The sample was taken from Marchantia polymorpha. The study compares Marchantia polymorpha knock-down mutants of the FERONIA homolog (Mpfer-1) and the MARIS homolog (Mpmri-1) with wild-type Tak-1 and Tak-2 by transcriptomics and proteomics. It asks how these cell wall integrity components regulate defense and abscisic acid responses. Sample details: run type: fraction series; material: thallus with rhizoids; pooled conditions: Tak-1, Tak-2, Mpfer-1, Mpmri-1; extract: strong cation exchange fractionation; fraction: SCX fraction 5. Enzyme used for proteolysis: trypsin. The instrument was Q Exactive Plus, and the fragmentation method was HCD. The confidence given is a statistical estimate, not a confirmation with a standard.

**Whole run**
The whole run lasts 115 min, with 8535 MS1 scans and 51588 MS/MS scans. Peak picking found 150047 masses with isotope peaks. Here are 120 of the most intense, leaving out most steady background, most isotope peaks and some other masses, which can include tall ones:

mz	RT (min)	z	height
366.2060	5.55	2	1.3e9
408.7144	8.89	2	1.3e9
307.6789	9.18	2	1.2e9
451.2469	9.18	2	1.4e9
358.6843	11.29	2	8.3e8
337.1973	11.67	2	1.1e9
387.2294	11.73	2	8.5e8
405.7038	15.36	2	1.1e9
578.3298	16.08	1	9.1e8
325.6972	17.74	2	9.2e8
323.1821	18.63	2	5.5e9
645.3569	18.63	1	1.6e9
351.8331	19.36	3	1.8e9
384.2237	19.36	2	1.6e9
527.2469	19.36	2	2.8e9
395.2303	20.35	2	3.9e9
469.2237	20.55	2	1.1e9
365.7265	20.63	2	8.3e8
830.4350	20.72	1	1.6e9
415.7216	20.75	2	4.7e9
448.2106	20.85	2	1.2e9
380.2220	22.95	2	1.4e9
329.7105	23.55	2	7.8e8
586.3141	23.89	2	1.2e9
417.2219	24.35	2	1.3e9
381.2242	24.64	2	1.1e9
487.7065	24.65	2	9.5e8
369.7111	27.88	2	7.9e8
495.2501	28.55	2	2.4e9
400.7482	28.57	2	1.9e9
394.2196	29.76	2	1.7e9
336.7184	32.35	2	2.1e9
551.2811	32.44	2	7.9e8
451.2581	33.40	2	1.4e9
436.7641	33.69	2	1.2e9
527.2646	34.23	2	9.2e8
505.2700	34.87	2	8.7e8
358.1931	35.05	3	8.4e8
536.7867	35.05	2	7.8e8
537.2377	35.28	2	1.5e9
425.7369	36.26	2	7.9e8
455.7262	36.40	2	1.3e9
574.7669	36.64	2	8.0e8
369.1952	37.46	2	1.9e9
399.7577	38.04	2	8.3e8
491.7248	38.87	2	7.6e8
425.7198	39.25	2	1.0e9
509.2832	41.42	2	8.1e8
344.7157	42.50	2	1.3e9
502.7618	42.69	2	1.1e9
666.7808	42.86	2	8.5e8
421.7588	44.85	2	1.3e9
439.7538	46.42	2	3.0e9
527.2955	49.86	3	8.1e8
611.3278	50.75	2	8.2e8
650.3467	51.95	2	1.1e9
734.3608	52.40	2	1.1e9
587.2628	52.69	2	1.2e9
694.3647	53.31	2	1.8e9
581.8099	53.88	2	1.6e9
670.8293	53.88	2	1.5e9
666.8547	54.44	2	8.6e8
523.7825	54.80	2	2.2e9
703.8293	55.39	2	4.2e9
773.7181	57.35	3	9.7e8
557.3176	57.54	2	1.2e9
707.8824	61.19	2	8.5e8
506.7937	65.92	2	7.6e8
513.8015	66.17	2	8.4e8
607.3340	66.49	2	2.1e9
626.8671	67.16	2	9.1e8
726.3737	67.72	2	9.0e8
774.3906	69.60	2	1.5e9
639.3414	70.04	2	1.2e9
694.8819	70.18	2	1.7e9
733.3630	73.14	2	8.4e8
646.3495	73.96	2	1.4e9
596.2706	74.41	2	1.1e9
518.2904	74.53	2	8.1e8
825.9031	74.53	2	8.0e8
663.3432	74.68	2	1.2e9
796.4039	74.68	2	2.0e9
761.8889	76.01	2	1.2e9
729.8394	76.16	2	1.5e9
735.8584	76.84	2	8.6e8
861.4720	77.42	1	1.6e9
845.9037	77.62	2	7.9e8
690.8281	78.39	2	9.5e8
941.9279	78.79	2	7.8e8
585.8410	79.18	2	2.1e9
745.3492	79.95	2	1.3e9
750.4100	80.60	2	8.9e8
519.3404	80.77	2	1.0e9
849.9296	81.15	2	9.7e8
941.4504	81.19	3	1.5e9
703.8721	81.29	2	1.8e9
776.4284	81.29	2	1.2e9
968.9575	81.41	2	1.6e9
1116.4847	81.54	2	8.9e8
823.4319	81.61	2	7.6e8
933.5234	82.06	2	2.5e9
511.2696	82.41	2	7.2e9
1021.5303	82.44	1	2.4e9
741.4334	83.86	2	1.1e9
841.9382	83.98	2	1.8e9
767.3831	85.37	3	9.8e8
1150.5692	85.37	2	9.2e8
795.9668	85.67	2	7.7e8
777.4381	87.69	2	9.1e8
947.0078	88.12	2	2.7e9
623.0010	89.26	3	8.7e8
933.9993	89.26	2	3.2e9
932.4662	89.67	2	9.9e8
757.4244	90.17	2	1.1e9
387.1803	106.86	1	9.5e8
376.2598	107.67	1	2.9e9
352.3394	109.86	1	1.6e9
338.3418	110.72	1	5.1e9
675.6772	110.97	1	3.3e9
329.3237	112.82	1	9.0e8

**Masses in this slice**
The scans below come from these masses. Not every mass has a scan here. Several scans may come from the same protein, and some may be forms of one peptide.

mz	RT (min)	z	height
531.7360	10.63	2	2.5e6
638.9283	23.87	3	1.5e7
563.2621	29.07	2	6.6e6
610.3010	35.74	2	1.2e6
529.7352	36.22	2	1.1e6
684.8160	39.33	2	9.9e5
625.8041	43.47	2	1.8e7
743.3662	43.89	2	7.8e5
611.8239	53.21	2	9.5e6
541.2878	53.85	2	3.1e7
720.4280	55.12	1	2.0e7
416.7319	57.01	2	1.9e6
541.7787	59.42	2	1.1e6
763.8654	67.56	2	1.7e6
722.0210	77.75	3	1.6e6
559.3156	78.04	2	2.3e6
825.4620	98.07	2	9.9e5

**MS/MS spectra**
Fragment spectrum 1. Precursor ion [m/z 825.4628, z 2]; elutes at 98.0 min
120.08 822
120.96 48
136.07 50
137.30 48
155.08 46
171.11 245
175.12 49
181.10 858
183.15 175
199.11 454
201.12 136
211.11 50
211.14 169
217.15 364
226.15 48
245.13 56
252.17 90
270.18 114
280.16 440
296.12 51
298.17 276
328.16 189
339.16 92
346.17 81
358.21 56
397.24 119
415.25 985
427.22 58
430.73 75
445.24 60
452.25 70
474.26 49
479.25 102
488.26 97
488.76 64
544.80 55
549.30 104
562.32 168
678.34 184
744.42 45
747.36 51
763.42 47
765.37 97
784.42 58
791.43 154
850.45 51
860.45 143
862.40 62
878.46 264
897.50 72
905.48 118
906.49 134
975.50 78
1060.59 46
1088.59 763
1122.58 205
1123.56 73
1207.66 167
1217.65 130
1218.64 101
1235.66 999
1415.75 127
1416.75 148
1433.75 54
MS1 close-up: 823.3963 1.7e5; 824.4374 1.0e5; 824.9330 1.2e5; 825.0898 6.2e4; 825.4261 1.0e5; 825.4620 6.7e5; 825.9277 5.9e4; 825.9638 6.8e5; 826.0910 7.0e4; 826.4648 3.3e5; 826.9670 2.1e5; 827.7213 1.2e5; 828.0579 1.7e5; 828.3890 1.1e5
Fragment annotation: 217.15 y2, 415.25 y4, 562.32 y5, 211.14 b2, 452.25 b5, 549.30 b6, 791.43 b8, 878.46 b9, 975.50 b10, 1088.59 b11, 1235.66 b12, 1433.75 b14, 397.24 y4-H2O, 860.45 b9-H2O, 1217.65 b12-H2O, 1415.75 b14-H2O, 183.15 a2, 1060.59 a11, 1207.66 a12, 155.08 internal-PG, 171.11 internal-PT-CO, 181.10 internal-PT-H2O, 199.11 internal-PT, 201.12 internal-TV, 245.13 internal-FP, 280.16 internal-SPL-H2O, 298.17 internal-SPL, 328.16 internal-FPT-H2O, 339.16 internal-PPGS, 346.17 internal-FPT, 358.21 internal-PLF, 445.24 internal-SPLF, 120.08 F immonium, 1416.75 b14-H2O 13C
Peptide candidates:
1. LPPGSPLESPLFPTVV | almost certain, 98%
From: Phytanoyl-CoA dioxygenase (AXG93_1860s1190, A0A176VEQ0)

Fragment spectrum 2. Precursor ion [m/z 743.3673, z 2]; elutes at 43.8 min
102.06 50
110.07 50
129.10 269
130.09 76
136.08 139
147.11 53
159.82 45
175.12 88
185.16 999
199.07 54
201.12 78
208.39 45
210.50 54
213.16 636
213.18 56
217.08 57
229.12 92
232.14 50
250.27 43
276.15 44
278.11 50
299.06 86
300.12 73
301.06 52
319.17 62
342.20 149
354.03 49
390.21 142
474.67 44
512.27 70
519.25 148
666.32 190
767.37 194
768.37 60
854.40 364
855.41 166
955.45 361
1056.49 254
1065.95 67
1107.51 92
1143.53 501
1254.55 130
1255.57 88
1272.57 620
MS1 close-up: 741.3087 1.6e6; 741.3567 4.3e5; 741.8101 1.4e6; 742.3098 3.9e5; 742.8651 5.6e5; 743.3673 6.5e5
Fragment annotation: 175.12 y1, 232.14 y2, 319.17 y3, 390.21 y4, 519.25 y5, 666.32 y6, 767.37 y7, 854.40 y8, 955.45 y9, 1056.49 y10, 1143.53 y11, 1272.57 y12, 213.16 b2, 342.20 b3, 1254.55 y12-H2O, 512.27 b5-H2O, 185.16 a2, 201.12 internal-VE-CO, 217.08 internal-ES, 229.12 internal-VE, 102.06 E immonium
Peptide candidates:
1. IVESTTSTFEASGR as its M+1 isotope | almost certain, 99%
From: CCHC-type domain-containing protein (Mp_7g12900, A0AAF6BYY9)

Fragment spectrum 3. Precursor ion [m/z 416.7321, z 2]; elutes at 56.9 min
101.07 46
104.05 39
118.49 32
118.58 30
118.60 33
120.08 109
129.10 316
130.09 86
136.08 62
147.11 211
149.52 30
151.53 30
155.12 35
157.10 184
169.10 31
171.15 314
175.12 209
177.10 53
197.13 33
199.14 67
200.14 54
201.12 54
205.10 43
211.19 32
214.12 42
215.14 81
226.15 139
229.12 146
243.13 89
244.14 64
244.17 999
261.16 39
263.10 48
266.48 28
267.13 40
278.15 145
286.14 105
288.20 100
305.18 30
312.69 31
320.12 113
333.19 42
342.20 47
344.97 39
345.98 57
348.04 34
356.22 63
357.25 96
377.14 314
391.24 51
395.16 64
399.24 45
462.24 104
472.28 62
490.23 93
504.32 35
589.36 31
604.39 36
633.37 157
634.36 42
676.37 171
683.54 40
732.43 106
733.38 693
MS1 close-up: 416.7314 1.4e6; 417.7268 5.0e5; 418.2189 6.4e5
Fragment annotation: 147.11 y1, 244.17 y2, 357.25 y3, 472.28 y4, 676.37 y6, 733.38 y7, 157.10 b2, 214.12 b3, 130.09 y1-NH3, 226.15 y2-H2O, 129.10 a2, 177.10 internal-GF-CO, 201.12 internal-DI-CO, 205.10 internal-GF, 229.12 internal-DI, 263.10 internal-FD, 320.12 internal-GFD, 377.14 internal-GGFD, 120.08 F immonium
Peptide candidates:
1. VGGFDIPK | almost certain, 99%
From: Cytochrome P450 (AXG93_1630s1400, A0A176VT05)

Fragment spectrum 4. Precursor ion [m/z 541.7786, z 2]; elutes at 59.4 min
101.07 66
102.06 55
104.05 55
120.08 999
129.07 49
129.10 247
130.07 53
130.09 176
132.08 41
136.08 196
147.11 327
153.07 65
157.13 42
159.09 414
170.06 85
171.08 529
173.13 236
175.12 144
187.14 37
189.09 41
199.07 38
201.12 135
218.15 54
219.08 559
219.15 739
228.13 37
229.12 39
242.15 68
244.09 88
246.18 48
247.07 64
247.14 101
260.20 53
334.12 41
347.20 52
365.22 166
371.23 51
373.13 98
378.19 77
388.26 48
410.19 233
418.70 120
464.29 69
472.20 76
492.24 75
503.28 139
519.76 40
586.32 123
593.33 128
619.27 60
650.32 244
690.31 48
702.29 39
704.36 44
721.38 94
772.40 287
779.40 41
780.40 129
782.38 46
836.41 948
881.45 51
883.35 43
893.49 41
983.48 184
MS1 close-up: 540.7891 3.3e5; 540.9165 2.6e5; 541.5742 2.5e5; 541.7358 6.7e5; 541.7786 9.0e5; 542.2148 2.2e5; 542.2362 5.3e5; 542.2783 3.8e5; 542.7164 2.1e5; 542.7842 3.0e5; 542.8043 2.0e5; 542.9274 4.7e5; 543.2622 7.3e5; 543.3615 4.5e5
Fragment annotation: 147.11 y1, 218.15 y2, 365.22 y3, 464.29 y4, 593.33 y5, 721.38 y6, 836.41 y7, 418.70 y7++, 983.48 y8, 492.24 y8++, 247.14 b2, 619.27 b5, 129.10 y1-H2O, 130.09 y1-NH3, 201.12 y2-NH3, 347.20 y3-H2O, 704.36 y6-NH3, 219.15 a2, 229.12 internal-EV, 244.09 internal-N[Deamidated]Q, 373.13 internal-N[Deamidated]QE, 472.20 internal-N[Deamidated]QEV, 101.07 Q immonium, 102.06 E immonium, 120.08 F immonium
Peptide candidates:
1. VFN[Deamidated]QEVFAK | almost certain, 98%
From: DUF538 family protein (AXG93_411s1170, A0A176VHA3)

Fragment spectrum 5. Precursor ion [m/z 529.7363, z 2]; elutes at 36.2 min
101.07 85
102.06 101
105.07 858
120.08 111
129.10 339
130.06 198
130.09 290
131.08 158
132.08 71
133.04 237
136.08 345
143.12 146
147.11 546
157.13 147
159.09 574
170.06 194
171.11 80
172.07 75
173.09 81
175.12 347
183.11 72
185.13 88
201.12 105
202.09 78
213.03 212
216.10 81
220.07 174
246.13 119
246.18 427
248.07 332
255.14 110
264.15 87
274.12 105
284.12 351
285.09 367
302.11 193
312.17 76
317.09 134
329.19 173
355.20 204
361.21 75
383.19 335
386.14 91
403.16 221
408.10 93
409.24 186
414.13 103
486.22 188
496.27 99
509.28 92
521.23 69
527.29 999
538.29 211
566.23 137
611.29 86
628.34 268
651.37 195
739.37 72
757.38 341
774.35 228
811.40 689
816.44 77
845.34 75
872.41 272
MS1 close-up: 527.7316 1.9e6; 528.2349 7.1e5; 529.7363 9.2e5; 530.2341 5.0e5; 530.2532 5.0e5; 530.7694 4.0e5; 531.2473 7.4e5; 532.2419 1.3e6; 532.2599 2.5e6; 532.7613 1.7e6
Fragment annotation: 147.11 y1, 246.18 y2, 409.24 y3, 538.29 y4, 651.37 y5, 811.40 y6, 486.22 y7++, 248.07 b2, 408.10 b3, 129.10 y1-H2O, 130.09 y1-NH3, 220.07 a2, 403.16 internal-C[Carbamidomethyl]IE, 566.23 internal-C[Carbamidomethyl]IEY, 102.06 E immonium, 133.04 C(cam) immonium, 136.08 Y immonium
Peptide candidates:
1. SC[Carbamidomethyl]C[Carbamidomethyl]IEYVK | almost certain, 99%
From: Phytanoyl-CoA dioxygenase (AXG93_1860s1190, A0A176VEQ0)
Probable second peptide in the scan: WDETPTPGR/2 at m/z 529.75, with 175.12 y1, 302.11 b2, 329.19 y3, 527.29 y5, 628.34 y6, 757.38 y7, 872.41 y8

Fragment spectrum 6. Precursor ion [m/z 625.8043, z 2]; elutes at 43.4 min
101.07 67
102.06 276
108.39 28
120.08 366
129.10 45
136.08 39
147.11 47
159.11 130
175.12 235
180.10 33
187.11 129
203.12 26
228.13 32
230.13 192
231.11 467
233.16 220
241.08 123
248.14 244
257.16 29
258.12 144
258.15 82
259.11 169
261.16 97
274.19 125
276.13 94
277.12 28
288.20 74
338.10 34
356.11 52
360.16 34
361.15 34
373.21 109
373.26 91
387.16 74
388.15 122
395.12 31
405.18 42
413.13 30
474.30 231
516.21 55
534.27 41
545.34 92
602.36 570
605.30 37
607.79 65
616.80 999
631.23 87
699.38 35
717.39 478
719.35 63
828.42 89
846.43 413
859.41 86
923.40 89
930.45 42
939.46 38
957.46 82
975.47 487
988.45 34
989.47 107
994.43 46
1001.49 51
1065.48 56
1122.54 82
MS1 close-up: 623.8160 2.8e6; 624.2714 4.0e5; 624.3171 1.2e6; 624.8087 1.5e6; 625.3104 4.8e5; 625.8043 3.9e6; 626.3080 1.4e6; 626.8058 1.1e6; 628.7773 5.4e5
Fragment annotation: 175.12 y1, 274.19 y2, 373.26 y3, 474.30 y4, 545.34 y5, 602.36 y6, 717.39 y7, 846.43 y8, 975.47 y9, 1122.54 y10, 276.13 b2, 405.18 b3, 257.16 y2-NH3, 699.38 y7-H2O, 828.42 y8-H2O, 957.46 y9-H2O, 258.12 b2-H2O, 259.11 b2-NH3, 387.16 b3-H2O, 388.15 b3-NH3, 516.21 b4-H2O, 631.23 b5-H2O, 101.07 a1, 248.14 a2, 616.80 precursor-H2O++, 277.12 internal-FE, 102.06 E immonium, 120.08 F immonium
Peptide candidates:
1. QFEEDGATVVR | almost certain, 99%
From: Phytanoyl-CoA dioxygenase (AXG93_1860s1190, A0A176VEQ0)
Probable second peptide in the scan: SVAAGM[Oxidation]NAMDLR/2 at m/z 626.29, with 187.11 b2, 258.15 b3, 288.20 y2, 534.27 y4, 605.30 y5, 719.35 y6, 923.40 y8, 1065.48 y10

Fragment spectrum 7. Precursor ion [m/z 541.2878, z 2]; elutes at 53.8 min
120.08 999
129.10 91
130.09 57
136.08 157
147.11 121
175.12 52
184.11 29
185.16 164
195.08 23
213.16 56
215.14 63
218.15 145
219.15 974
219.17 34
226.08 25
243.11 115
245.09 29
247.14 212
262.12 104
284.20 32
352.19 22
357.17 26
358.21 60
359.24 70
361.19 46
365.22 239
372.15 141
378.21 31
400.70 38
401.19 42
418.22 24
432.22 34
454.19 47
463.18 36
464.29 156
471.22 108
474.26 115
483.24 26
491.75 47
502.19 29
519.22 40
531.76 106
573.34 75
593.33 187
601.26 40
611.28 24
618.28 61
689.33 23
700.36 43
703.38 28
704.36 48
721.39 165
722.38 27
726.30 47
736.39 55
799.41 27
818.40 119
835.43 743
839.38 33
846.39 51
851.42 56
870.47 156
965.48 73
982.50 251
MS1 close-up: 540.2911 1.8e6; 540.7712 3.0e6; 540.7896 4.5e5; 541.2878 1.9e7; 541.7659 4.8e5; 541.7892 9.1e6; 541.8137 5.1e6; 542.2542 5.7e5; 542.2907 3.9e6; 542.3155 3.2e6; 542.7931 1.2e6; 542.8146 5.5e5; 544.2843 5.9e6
Relative to scan 4, this peptide measures about 0.98 Da lighter. The peaks in common include scan 4's b2, y1, y2, y3, y4, y5 and y6. Shifted by that mass, divided by the ion's charge: that scan's b5 to 618.28, y7 to 835.43, y7++ to 418.22, y8 to 982.50, y8++ to 491.75.
Fragment annotation: 147.11 y1, 218.15 y2, 365.22 y3, 464.29 y4, 593.33 y5, 721.39 y6, 835.43 y7, 418.22 y7++, 982.50 y8, 491.75 y8++, 247.14 b2, 361.19 b3, 618.28 b5, 129.10 y1-H2O, 130.09 y1-NH3, 703.38 y6-H2O, 704.36 y6-NH3, 352.19 y6-H2O++, 818.40 y7-NH3, 965.48 y8-NH3, 483.24 y8-NH3++, 601.26 b5-NH3, 219.15 a2, 243.11 internal-NQ, 262.12 internal-FN, 357.17 internal-QEV, 372.15 internal-NQE, 471.22 internal-NQEV, 519.22 internal-FNQE, 120.08 F immonium
Peptide candidates:
1. VFNQEVFAK | almost certain, 99%
From: DUF538 family protein (AXG93_411s1170, A0A176VHA3)
Probable second peptide in the scan: VIAVDINPNK/2 at m/z 541.81, with 213.16 b2, 284.20 b3, 358.21 y3, 700.36 y6, 870.47 y8

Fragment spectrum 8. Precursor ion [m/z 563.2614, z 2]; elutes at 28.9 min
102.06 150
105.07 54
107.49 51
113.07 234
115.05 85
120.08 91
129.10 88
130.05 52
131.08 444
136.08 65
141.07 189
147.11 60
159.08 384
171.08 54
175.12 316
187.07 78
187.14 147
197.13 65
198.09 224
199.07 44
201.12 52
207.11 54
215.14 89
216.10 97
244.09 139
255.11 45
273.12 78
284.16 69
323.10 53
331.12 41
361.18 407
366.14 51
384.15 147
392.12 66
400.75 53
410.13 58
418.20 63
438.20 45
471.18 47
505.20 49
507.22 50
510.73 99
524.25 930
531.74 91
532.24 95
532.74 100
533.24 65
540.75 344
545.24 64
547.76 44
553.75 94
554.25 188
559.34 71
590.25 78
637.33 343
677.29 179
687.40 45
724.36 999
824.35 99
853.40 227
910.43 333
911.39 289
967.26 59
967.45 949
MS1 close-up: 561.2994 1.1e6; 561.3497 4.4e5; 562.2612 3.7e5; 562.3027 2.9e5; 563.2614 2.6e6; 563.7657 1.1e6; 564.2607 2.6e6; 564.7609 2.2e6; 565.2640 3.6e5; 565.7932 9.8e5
Fragment annotation: 175.12 y1, 418.20 y3, 533.24 y4, 590.25 y5, 677.29 y6, 824.35 y7, 911.39 y8, 215.14 b2, 273.12 y2-NH3, 197.13 b2-H2O, 284.16 b3-H2O, 187.14 a2, 554.25 precursor-H2O++, 120.08 F immonium
Peptide candidates:
1. LTSFSGDQDR | almost certain, 99%
From: Phytanoyl-CoA dioxygenase (AXG93_1860s1190, A0A176VEQ0)

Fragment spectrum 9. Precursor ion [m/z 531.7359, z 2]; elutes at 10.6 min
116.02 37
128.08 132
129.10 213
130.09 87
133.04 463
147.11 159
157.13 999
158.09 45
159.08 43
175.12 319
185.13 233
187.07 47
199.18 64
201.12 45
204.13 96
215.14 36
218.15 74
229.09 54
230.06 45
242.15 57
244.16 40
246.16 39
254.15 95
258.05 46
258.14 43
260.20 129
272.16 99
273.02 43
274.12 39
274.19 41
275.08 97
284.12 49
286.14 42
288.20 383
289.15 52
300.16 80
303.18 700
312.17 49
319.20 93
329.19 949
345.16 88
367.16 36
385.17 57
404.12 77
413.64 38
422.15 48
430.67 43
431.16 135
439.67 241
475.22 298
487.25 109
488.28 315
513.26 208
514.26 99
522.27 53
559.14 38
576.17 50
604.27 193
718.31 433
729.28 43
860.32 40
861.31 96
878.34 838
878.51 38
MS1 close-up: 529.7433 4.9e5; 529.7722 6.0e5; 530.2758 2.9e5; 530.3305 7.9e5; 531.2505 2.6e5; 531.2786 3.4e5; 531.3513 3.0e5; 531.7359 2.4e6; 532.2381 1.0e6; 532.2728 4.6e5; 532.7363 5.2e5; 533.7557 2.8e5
Fragment annotation: 175.12 y1, 303.18 y2, 475.22 y4, 604.27 y5, 718.31 y6, 878.34 y7, 439.67 y7++, 185.13 b2, 345.16 b3, 158.09 y1-NH3, 860.32 y7-H2O, 861.31 y7-NH3, 430.67 y7-H2O++, 431.16 y7-NH3++, 157.13 a2, 159.08 internal-EG-CO, 187.07 internal-EG, 274.12 internal-IC[Carbamidomethyl], 275.08 internal-C[Carbamidomethyl]N, 404.12 internal-C[Carbamidomethyl]NE, 133.04 C(cam) immonium
Peptide candidates:
1. AIC[Carbamidomethyl]NEGDQR | almost certain, 99%
From: Leucine-rich repeat-containing N-terminal plant-type domain-containing protein (AXG93_3271s1120, A0A176VMK8)

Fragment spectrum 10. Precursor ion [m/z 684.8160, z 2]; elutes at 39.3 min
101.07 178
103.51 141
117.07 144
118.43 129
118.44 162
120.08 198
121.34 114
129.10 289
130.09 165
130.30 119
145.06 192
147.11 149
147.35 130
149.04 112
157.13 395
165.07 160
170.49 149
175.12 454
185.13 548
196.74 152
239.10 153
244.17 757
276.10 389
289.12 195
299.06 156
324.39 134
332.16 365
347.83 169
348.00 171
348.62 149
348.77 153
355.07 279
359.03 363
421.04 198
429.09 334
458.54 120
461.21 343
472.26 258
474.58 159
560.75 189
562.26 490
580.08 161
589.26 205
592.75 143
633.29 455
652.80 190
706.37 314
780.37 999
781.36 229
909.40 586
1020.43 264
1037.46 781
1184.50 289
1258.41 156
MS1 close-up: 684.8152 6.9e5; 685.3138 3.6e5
Fragment annotation: 175.12 y1, 461.21 y5, 562.26 y6, 633.29 y7, 780.37 y8, 909.40 y9, 1037.46 y10, 1184.50 y11, 592.75 y11++, 185.13 b2, 332.16 b3, 589.26 b5, 1020.43 y10-NH3, 157.13 a2, 276.10 internal-M[Oxidation]Q, 101.07 Q immonium, 120.08 F immonium
Peptide candidates:
1. AIM[Oxidation]QEFATGGGDR | almost certain, 99%
From: Cytochrome P450 (AXG93_1630s1400, A0A176VT05)

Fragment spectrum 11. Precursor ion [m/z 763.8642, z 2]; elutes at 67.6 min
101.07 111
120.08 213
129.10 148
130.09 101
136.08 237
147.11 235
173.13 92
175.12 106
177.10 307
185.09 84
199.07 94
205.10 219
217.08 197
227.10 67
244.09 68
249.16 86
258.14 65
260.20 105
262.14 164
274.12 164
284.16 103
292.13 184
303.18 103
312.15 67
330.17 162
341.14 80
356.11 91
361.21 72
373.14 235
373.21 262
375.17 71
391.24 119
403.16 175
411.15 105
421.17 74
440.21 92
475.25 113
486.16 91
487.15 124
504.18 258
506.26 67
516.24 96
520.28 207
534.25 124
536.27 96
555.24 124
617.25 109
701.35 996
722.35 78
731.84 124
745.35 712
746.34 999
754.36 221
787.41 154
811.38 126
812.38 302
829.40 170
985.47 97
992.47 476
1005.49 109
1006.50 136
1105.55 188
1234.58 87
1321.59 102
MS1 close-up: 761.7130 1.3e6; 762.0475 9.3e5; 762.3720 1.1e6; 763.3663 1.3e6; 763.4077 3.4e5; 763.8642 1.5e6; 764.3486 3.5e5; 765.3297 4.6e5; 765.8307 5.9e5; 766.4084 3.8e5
Fragment annotation: 147.11 y1, 262.14 y2, 361.21 y3, 475.25 y4, 701.35 y6, 829.40 y7, 992.47 y8, 1105.55 y9, 1234.58 y10, 205.10 b2, 292.13 b3, 421.17 b4, 534.25 b5, 129.10 y1-H2O, 130.09 y1-NH3, 811.38 y7-H2O, 812.38 y7-NH3, 274.12 b3-H2O, 403.16 b4-H2O, 516.24 b5-H2O, 177.10 a2, 754.36 precursor-H2O++, 199.07 internal-SE-H2O, 217.08 internal-SE, 227.10 internal-PE, 244.09 internal-EN, 312.15 internal-SEL-H2O, 330.17 internal-SEL, 341.14 internal-PEN, 440.21 internal-PENV, 555.24 internal-PENVD, 101.07 Q immonium, 120.08 F immonium, 136.08 Y immonium
Peptide candidates:
1. GFSELYQPENVDK as its M+1 isotope | almost certain, 99%
From: CCHC-type domain-containing protein (Mp_7g12900, A0AAF6BYY9)

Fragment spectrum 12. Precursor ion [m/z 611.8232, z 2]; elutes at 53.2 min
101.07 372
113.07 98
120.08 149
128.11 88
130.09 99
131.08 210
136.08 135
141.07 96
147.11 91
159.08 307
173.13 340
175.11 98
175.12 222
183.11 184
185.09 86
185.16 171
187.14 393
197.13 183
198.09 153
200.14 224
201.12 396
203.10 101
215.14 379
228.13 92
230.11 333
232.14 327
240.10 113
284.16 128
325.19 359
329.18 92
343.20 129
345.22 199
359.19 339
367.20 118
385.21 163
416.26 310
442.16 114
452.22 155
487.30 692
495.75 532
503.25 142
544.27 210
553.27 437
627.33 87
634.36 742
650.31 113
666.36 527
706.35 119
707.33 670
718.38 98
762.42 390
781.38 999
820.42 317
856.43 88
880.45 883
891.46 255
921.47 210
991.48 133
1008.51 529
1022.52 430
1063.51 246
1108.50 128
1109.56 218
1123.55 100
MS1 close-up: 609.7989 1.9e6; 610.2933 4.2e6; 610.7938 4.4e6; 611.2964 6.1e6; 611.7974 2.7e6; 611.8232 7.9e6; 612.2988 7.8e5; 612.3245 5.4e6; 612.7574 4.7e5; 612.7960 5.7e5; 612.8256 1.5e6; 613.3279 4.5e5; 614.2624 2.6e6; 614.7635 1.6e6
Fragment annotation: 175.12 y1, 452.22 y3, 553.27 y4, 666.36 y5, 781.38 y6, 880.45 y7, 1008.51 y8, 1109.56 y9, 215.14 b2, 343.20 b3, 991.48 y8-NH3, 495.75 y8-H2O++, 197.13 b2-H2O, 325.19 b3-H2O, 187.14 a2, 329.18 internal-TQV, 101.07 Q immonium, 136.08 Y immonium
Peptide candidates:
1. ITQVDLTYNR | almost certain, 99%
From: Leucine-rich repeat-containing N-terminal plant-type domain-containing protein (AXG93_3271s1120, A0A176VMK8)

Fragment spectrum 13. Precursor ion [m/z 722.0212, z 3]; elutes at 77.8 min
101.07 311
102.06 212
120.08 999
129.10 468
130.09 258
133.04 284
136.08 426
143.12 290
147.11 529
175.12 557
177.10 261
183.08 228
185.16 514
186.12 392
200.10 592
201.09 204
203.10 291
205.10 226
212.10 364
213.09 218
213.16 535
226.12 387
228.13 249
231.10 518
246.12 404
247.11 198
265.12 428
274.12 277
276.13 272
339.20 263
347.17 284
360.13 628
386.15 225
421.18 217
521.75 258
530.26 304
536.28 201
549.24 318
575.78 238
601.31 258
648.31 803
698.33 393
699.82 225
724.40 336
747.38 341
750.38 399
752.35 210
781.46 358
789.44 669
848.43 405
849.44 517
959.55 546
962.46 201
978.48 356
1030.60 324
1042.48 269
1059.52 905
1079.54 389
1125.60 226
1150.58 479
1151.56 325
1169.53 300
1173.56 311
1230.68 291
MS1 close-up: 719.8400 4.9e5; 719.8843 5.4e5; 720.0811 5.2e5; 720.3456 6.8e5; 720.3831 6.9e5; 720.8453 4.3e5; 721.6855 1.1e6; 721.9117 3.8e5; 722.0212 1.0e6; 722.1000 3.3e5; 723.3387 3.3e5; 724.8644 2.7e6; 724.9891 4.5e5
Fragment annotation: -
Peptide candidates: no peptide assigned

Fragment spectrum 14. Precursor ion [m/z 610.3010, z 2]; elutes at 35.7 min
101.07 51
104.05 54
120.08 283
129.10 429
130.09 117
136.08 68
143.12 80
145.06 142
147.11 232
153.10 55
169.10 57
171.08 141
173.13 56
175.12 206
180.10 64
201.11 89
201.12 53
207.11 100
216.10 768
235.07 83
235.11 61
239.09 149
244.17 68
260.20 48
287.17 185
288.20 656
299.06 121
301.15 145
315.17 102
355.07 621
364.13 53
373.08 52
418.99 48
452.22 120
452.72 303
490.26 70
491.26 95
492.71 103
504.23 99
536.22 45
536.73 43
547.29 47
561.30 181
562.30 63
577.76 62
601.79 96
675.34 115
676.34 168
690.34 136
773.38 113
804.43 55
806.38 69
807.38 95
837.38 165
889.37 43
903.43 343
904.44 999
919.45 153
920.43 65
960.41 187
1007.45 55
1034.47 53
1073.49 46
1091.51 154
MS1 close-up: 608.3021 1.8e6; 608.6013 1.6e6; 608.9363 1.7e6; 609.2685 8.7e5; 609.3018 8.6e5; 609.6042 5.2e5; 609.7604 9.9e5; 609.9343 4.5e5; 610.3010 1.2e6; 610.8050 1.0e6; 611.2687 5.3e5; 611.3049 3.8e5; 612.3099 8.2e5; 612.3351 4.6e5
Fragment annotation: 147.11 y1, 260.20 y2, 491.26 y4, 804.43 y7, 919.45 y8, 1034.47 y9, 1091.51 y10, 301.15 b3, 889.37 b8, 960.41 b9, 1073.49 b10, 129.10 y1-H2O, 130.09 y1-NH3, 169.10 b2-NH3, 235.11 b5-H2O++, 601.79 precursor-NH3++
Peptide candidates:
1. KGN[Deamidated]DALEC[Carbamidomethyl]AIK | almost certain, 99%
From: DUF538 family protein (AXG93_411s1170, A0A176VHA3)

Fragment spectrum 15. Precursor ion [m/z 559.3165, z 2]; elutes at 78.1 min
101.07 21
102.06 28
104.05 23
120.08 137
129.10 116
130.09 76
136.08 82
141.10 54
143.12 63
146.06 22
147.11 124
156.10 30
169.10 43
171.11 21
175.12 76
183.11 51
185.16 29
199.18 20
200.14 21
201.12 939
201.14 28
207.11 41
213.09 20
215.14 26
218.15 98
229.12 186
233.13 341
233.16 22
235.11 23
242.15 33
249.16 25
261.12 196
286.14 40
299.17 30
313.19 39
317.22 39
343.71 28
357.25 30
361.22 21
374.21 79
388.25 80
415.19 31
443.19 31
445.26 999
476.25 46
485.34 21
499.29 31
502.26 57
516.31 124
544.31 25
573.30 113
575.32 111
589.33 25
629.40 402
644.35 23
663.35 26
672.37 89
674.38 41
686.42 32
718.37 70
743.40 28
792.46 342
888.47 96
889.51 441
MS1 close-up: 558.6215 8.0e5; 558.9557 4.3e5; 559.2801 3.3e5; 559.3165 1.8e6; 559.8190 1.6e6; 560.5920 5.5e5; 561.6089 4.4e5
Fragment annotation: 147.11 y1, 218.15 y2, 317.22 y3, 388.25 y4, 516.31 y5, 629.40 y6, 792.46 y7, 889.51 y8, 445.26 y8++, 229.12 b2, 129.10 y1-H2O, 130.09 y1-NH3, 200.14 y2-H2O, 499.29 y5-NH3, 201.12 a2, 143.12 internal-AV-CO, 171.11 internal-AV, 233.13 internal-PY-CO, 242.15 internal-LQ, 261.12 internal-PY, 299.17 internal-QAV, 313.19 internal-LQA, 374.21 internal-LPY, 476.25 internal-YLQA, 502.26 internal-PYLQ, 573.30 internal-PYLQA, 672.37 internal-PYLQAV, 101.07 Q immonium, 136.08 Y immonium
Peptide candidates:
1. DLPYLQAVAK | almost certain, 99%
From: Cytochrome P450 (AXG93_1630s1400, A0A176VT05)

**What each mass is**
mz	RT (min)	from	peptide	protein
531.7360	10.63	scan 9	AIC[Carbamidomethyl]NEGDQR	Leucine-rich repeat-containing N-terminal plant-type domain-containing protein (A0A176VMK8)
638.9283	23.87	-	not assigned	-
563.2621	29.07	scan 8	LTSFSGDQDR	Phytanoyl-CoA dioxygenase (A0A176VEQ0)
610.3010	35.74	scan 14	KGN[Deamidated]DALEC[Carbamidomethyl]AIK	DUF538 family protein (A0A176VHA3)
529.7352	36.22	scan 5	SC[Carbamidomethyl]C[Carbamidomethyl]IEYVK	Phytanoyl-CoA dioxygenase (A0A176VEQ0)
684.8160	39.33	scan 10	AIM[Oxidation]QEFATGGGDR	Cytochrome P450 (A0A176VT05)
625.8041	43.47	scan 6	QFEEDGATVVR	Phytanoyl-CoA dioxygenase (A0A176VEQ0)
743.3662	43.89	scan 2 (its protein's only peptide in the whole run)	IVESTTSTFEASGR as its M+1 isotope	CCHC-type domain-containing protein (A0AAF6BYY9) (rests on one peptide)
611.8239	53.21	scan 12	ITQVDLTYNR	Leucine-rich repeat-containing N-terminal plant-type domain-containing protein (A0A176VMK8)
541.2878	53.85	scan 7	VFNQEVFAK	DUF538 family protein (A0A176VHA3)
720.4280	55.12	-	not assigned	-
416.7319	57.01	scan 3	VGGFDIPK	Cytochrome P450 (A0A176VT05)
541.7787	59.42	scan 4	VFN[Deamidated]QEVFAK	DUF538 family protein (A0A176VHA3)
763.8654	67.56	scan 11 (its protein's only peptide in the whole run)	GFSELYQPENVDK as its M+1 isotope	CCHC-type domain-containing protein (A0AAF6BYY9) (rests on one peptide)
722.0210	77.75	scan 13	not assigned	-
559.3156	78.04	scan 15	DLPYLQAVAK	Cytochrome P450 (A0A176VT05)
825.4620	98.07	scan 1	LPPGSPLESPLFPTVV	Phytanoyl-CoA dioxygenase (A0A176VEQ0)

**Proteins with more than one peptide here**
- Scans 1, 5, 6 and 8: 4 peptides of Phytanoyl-CoA dioxygenase (AXG93_1860s1190, A0A176VEQ0). These scans cover residues 37-47, 174-181, 192-201 and 291-306 of its 306 residues.
- Scans 2 and 11: 2 peptides of CCHC-type domain-containing protein (Mp_7g12900, A0AAF6BYY9). These scans cover residues 50-63 and 500-512 of its 854 residues.
- Scans 3, 10 and 15: 3 peptides of Cytochrome P450 (AXG93_1630s1400, A0A176VT05). These scans cover residues 271-283, 371-380 and 403-410 of its 626 residues.
- Scans 4, 7 and 14: 2 peptides of DUF538 family protein (AXG93_411s1170, A0A176VHA3). These scans cover residues 159-169 and 273-281 of its 283 residues.
- Scans 9 and 12: 2 peptides of Leucine-rich repeat-containing N-terminal plant-type domain-containing protein (AXG93_3271s1120, A0A176VMK8). These scans cover residues 88-96 and 496-505 of its 712 residues.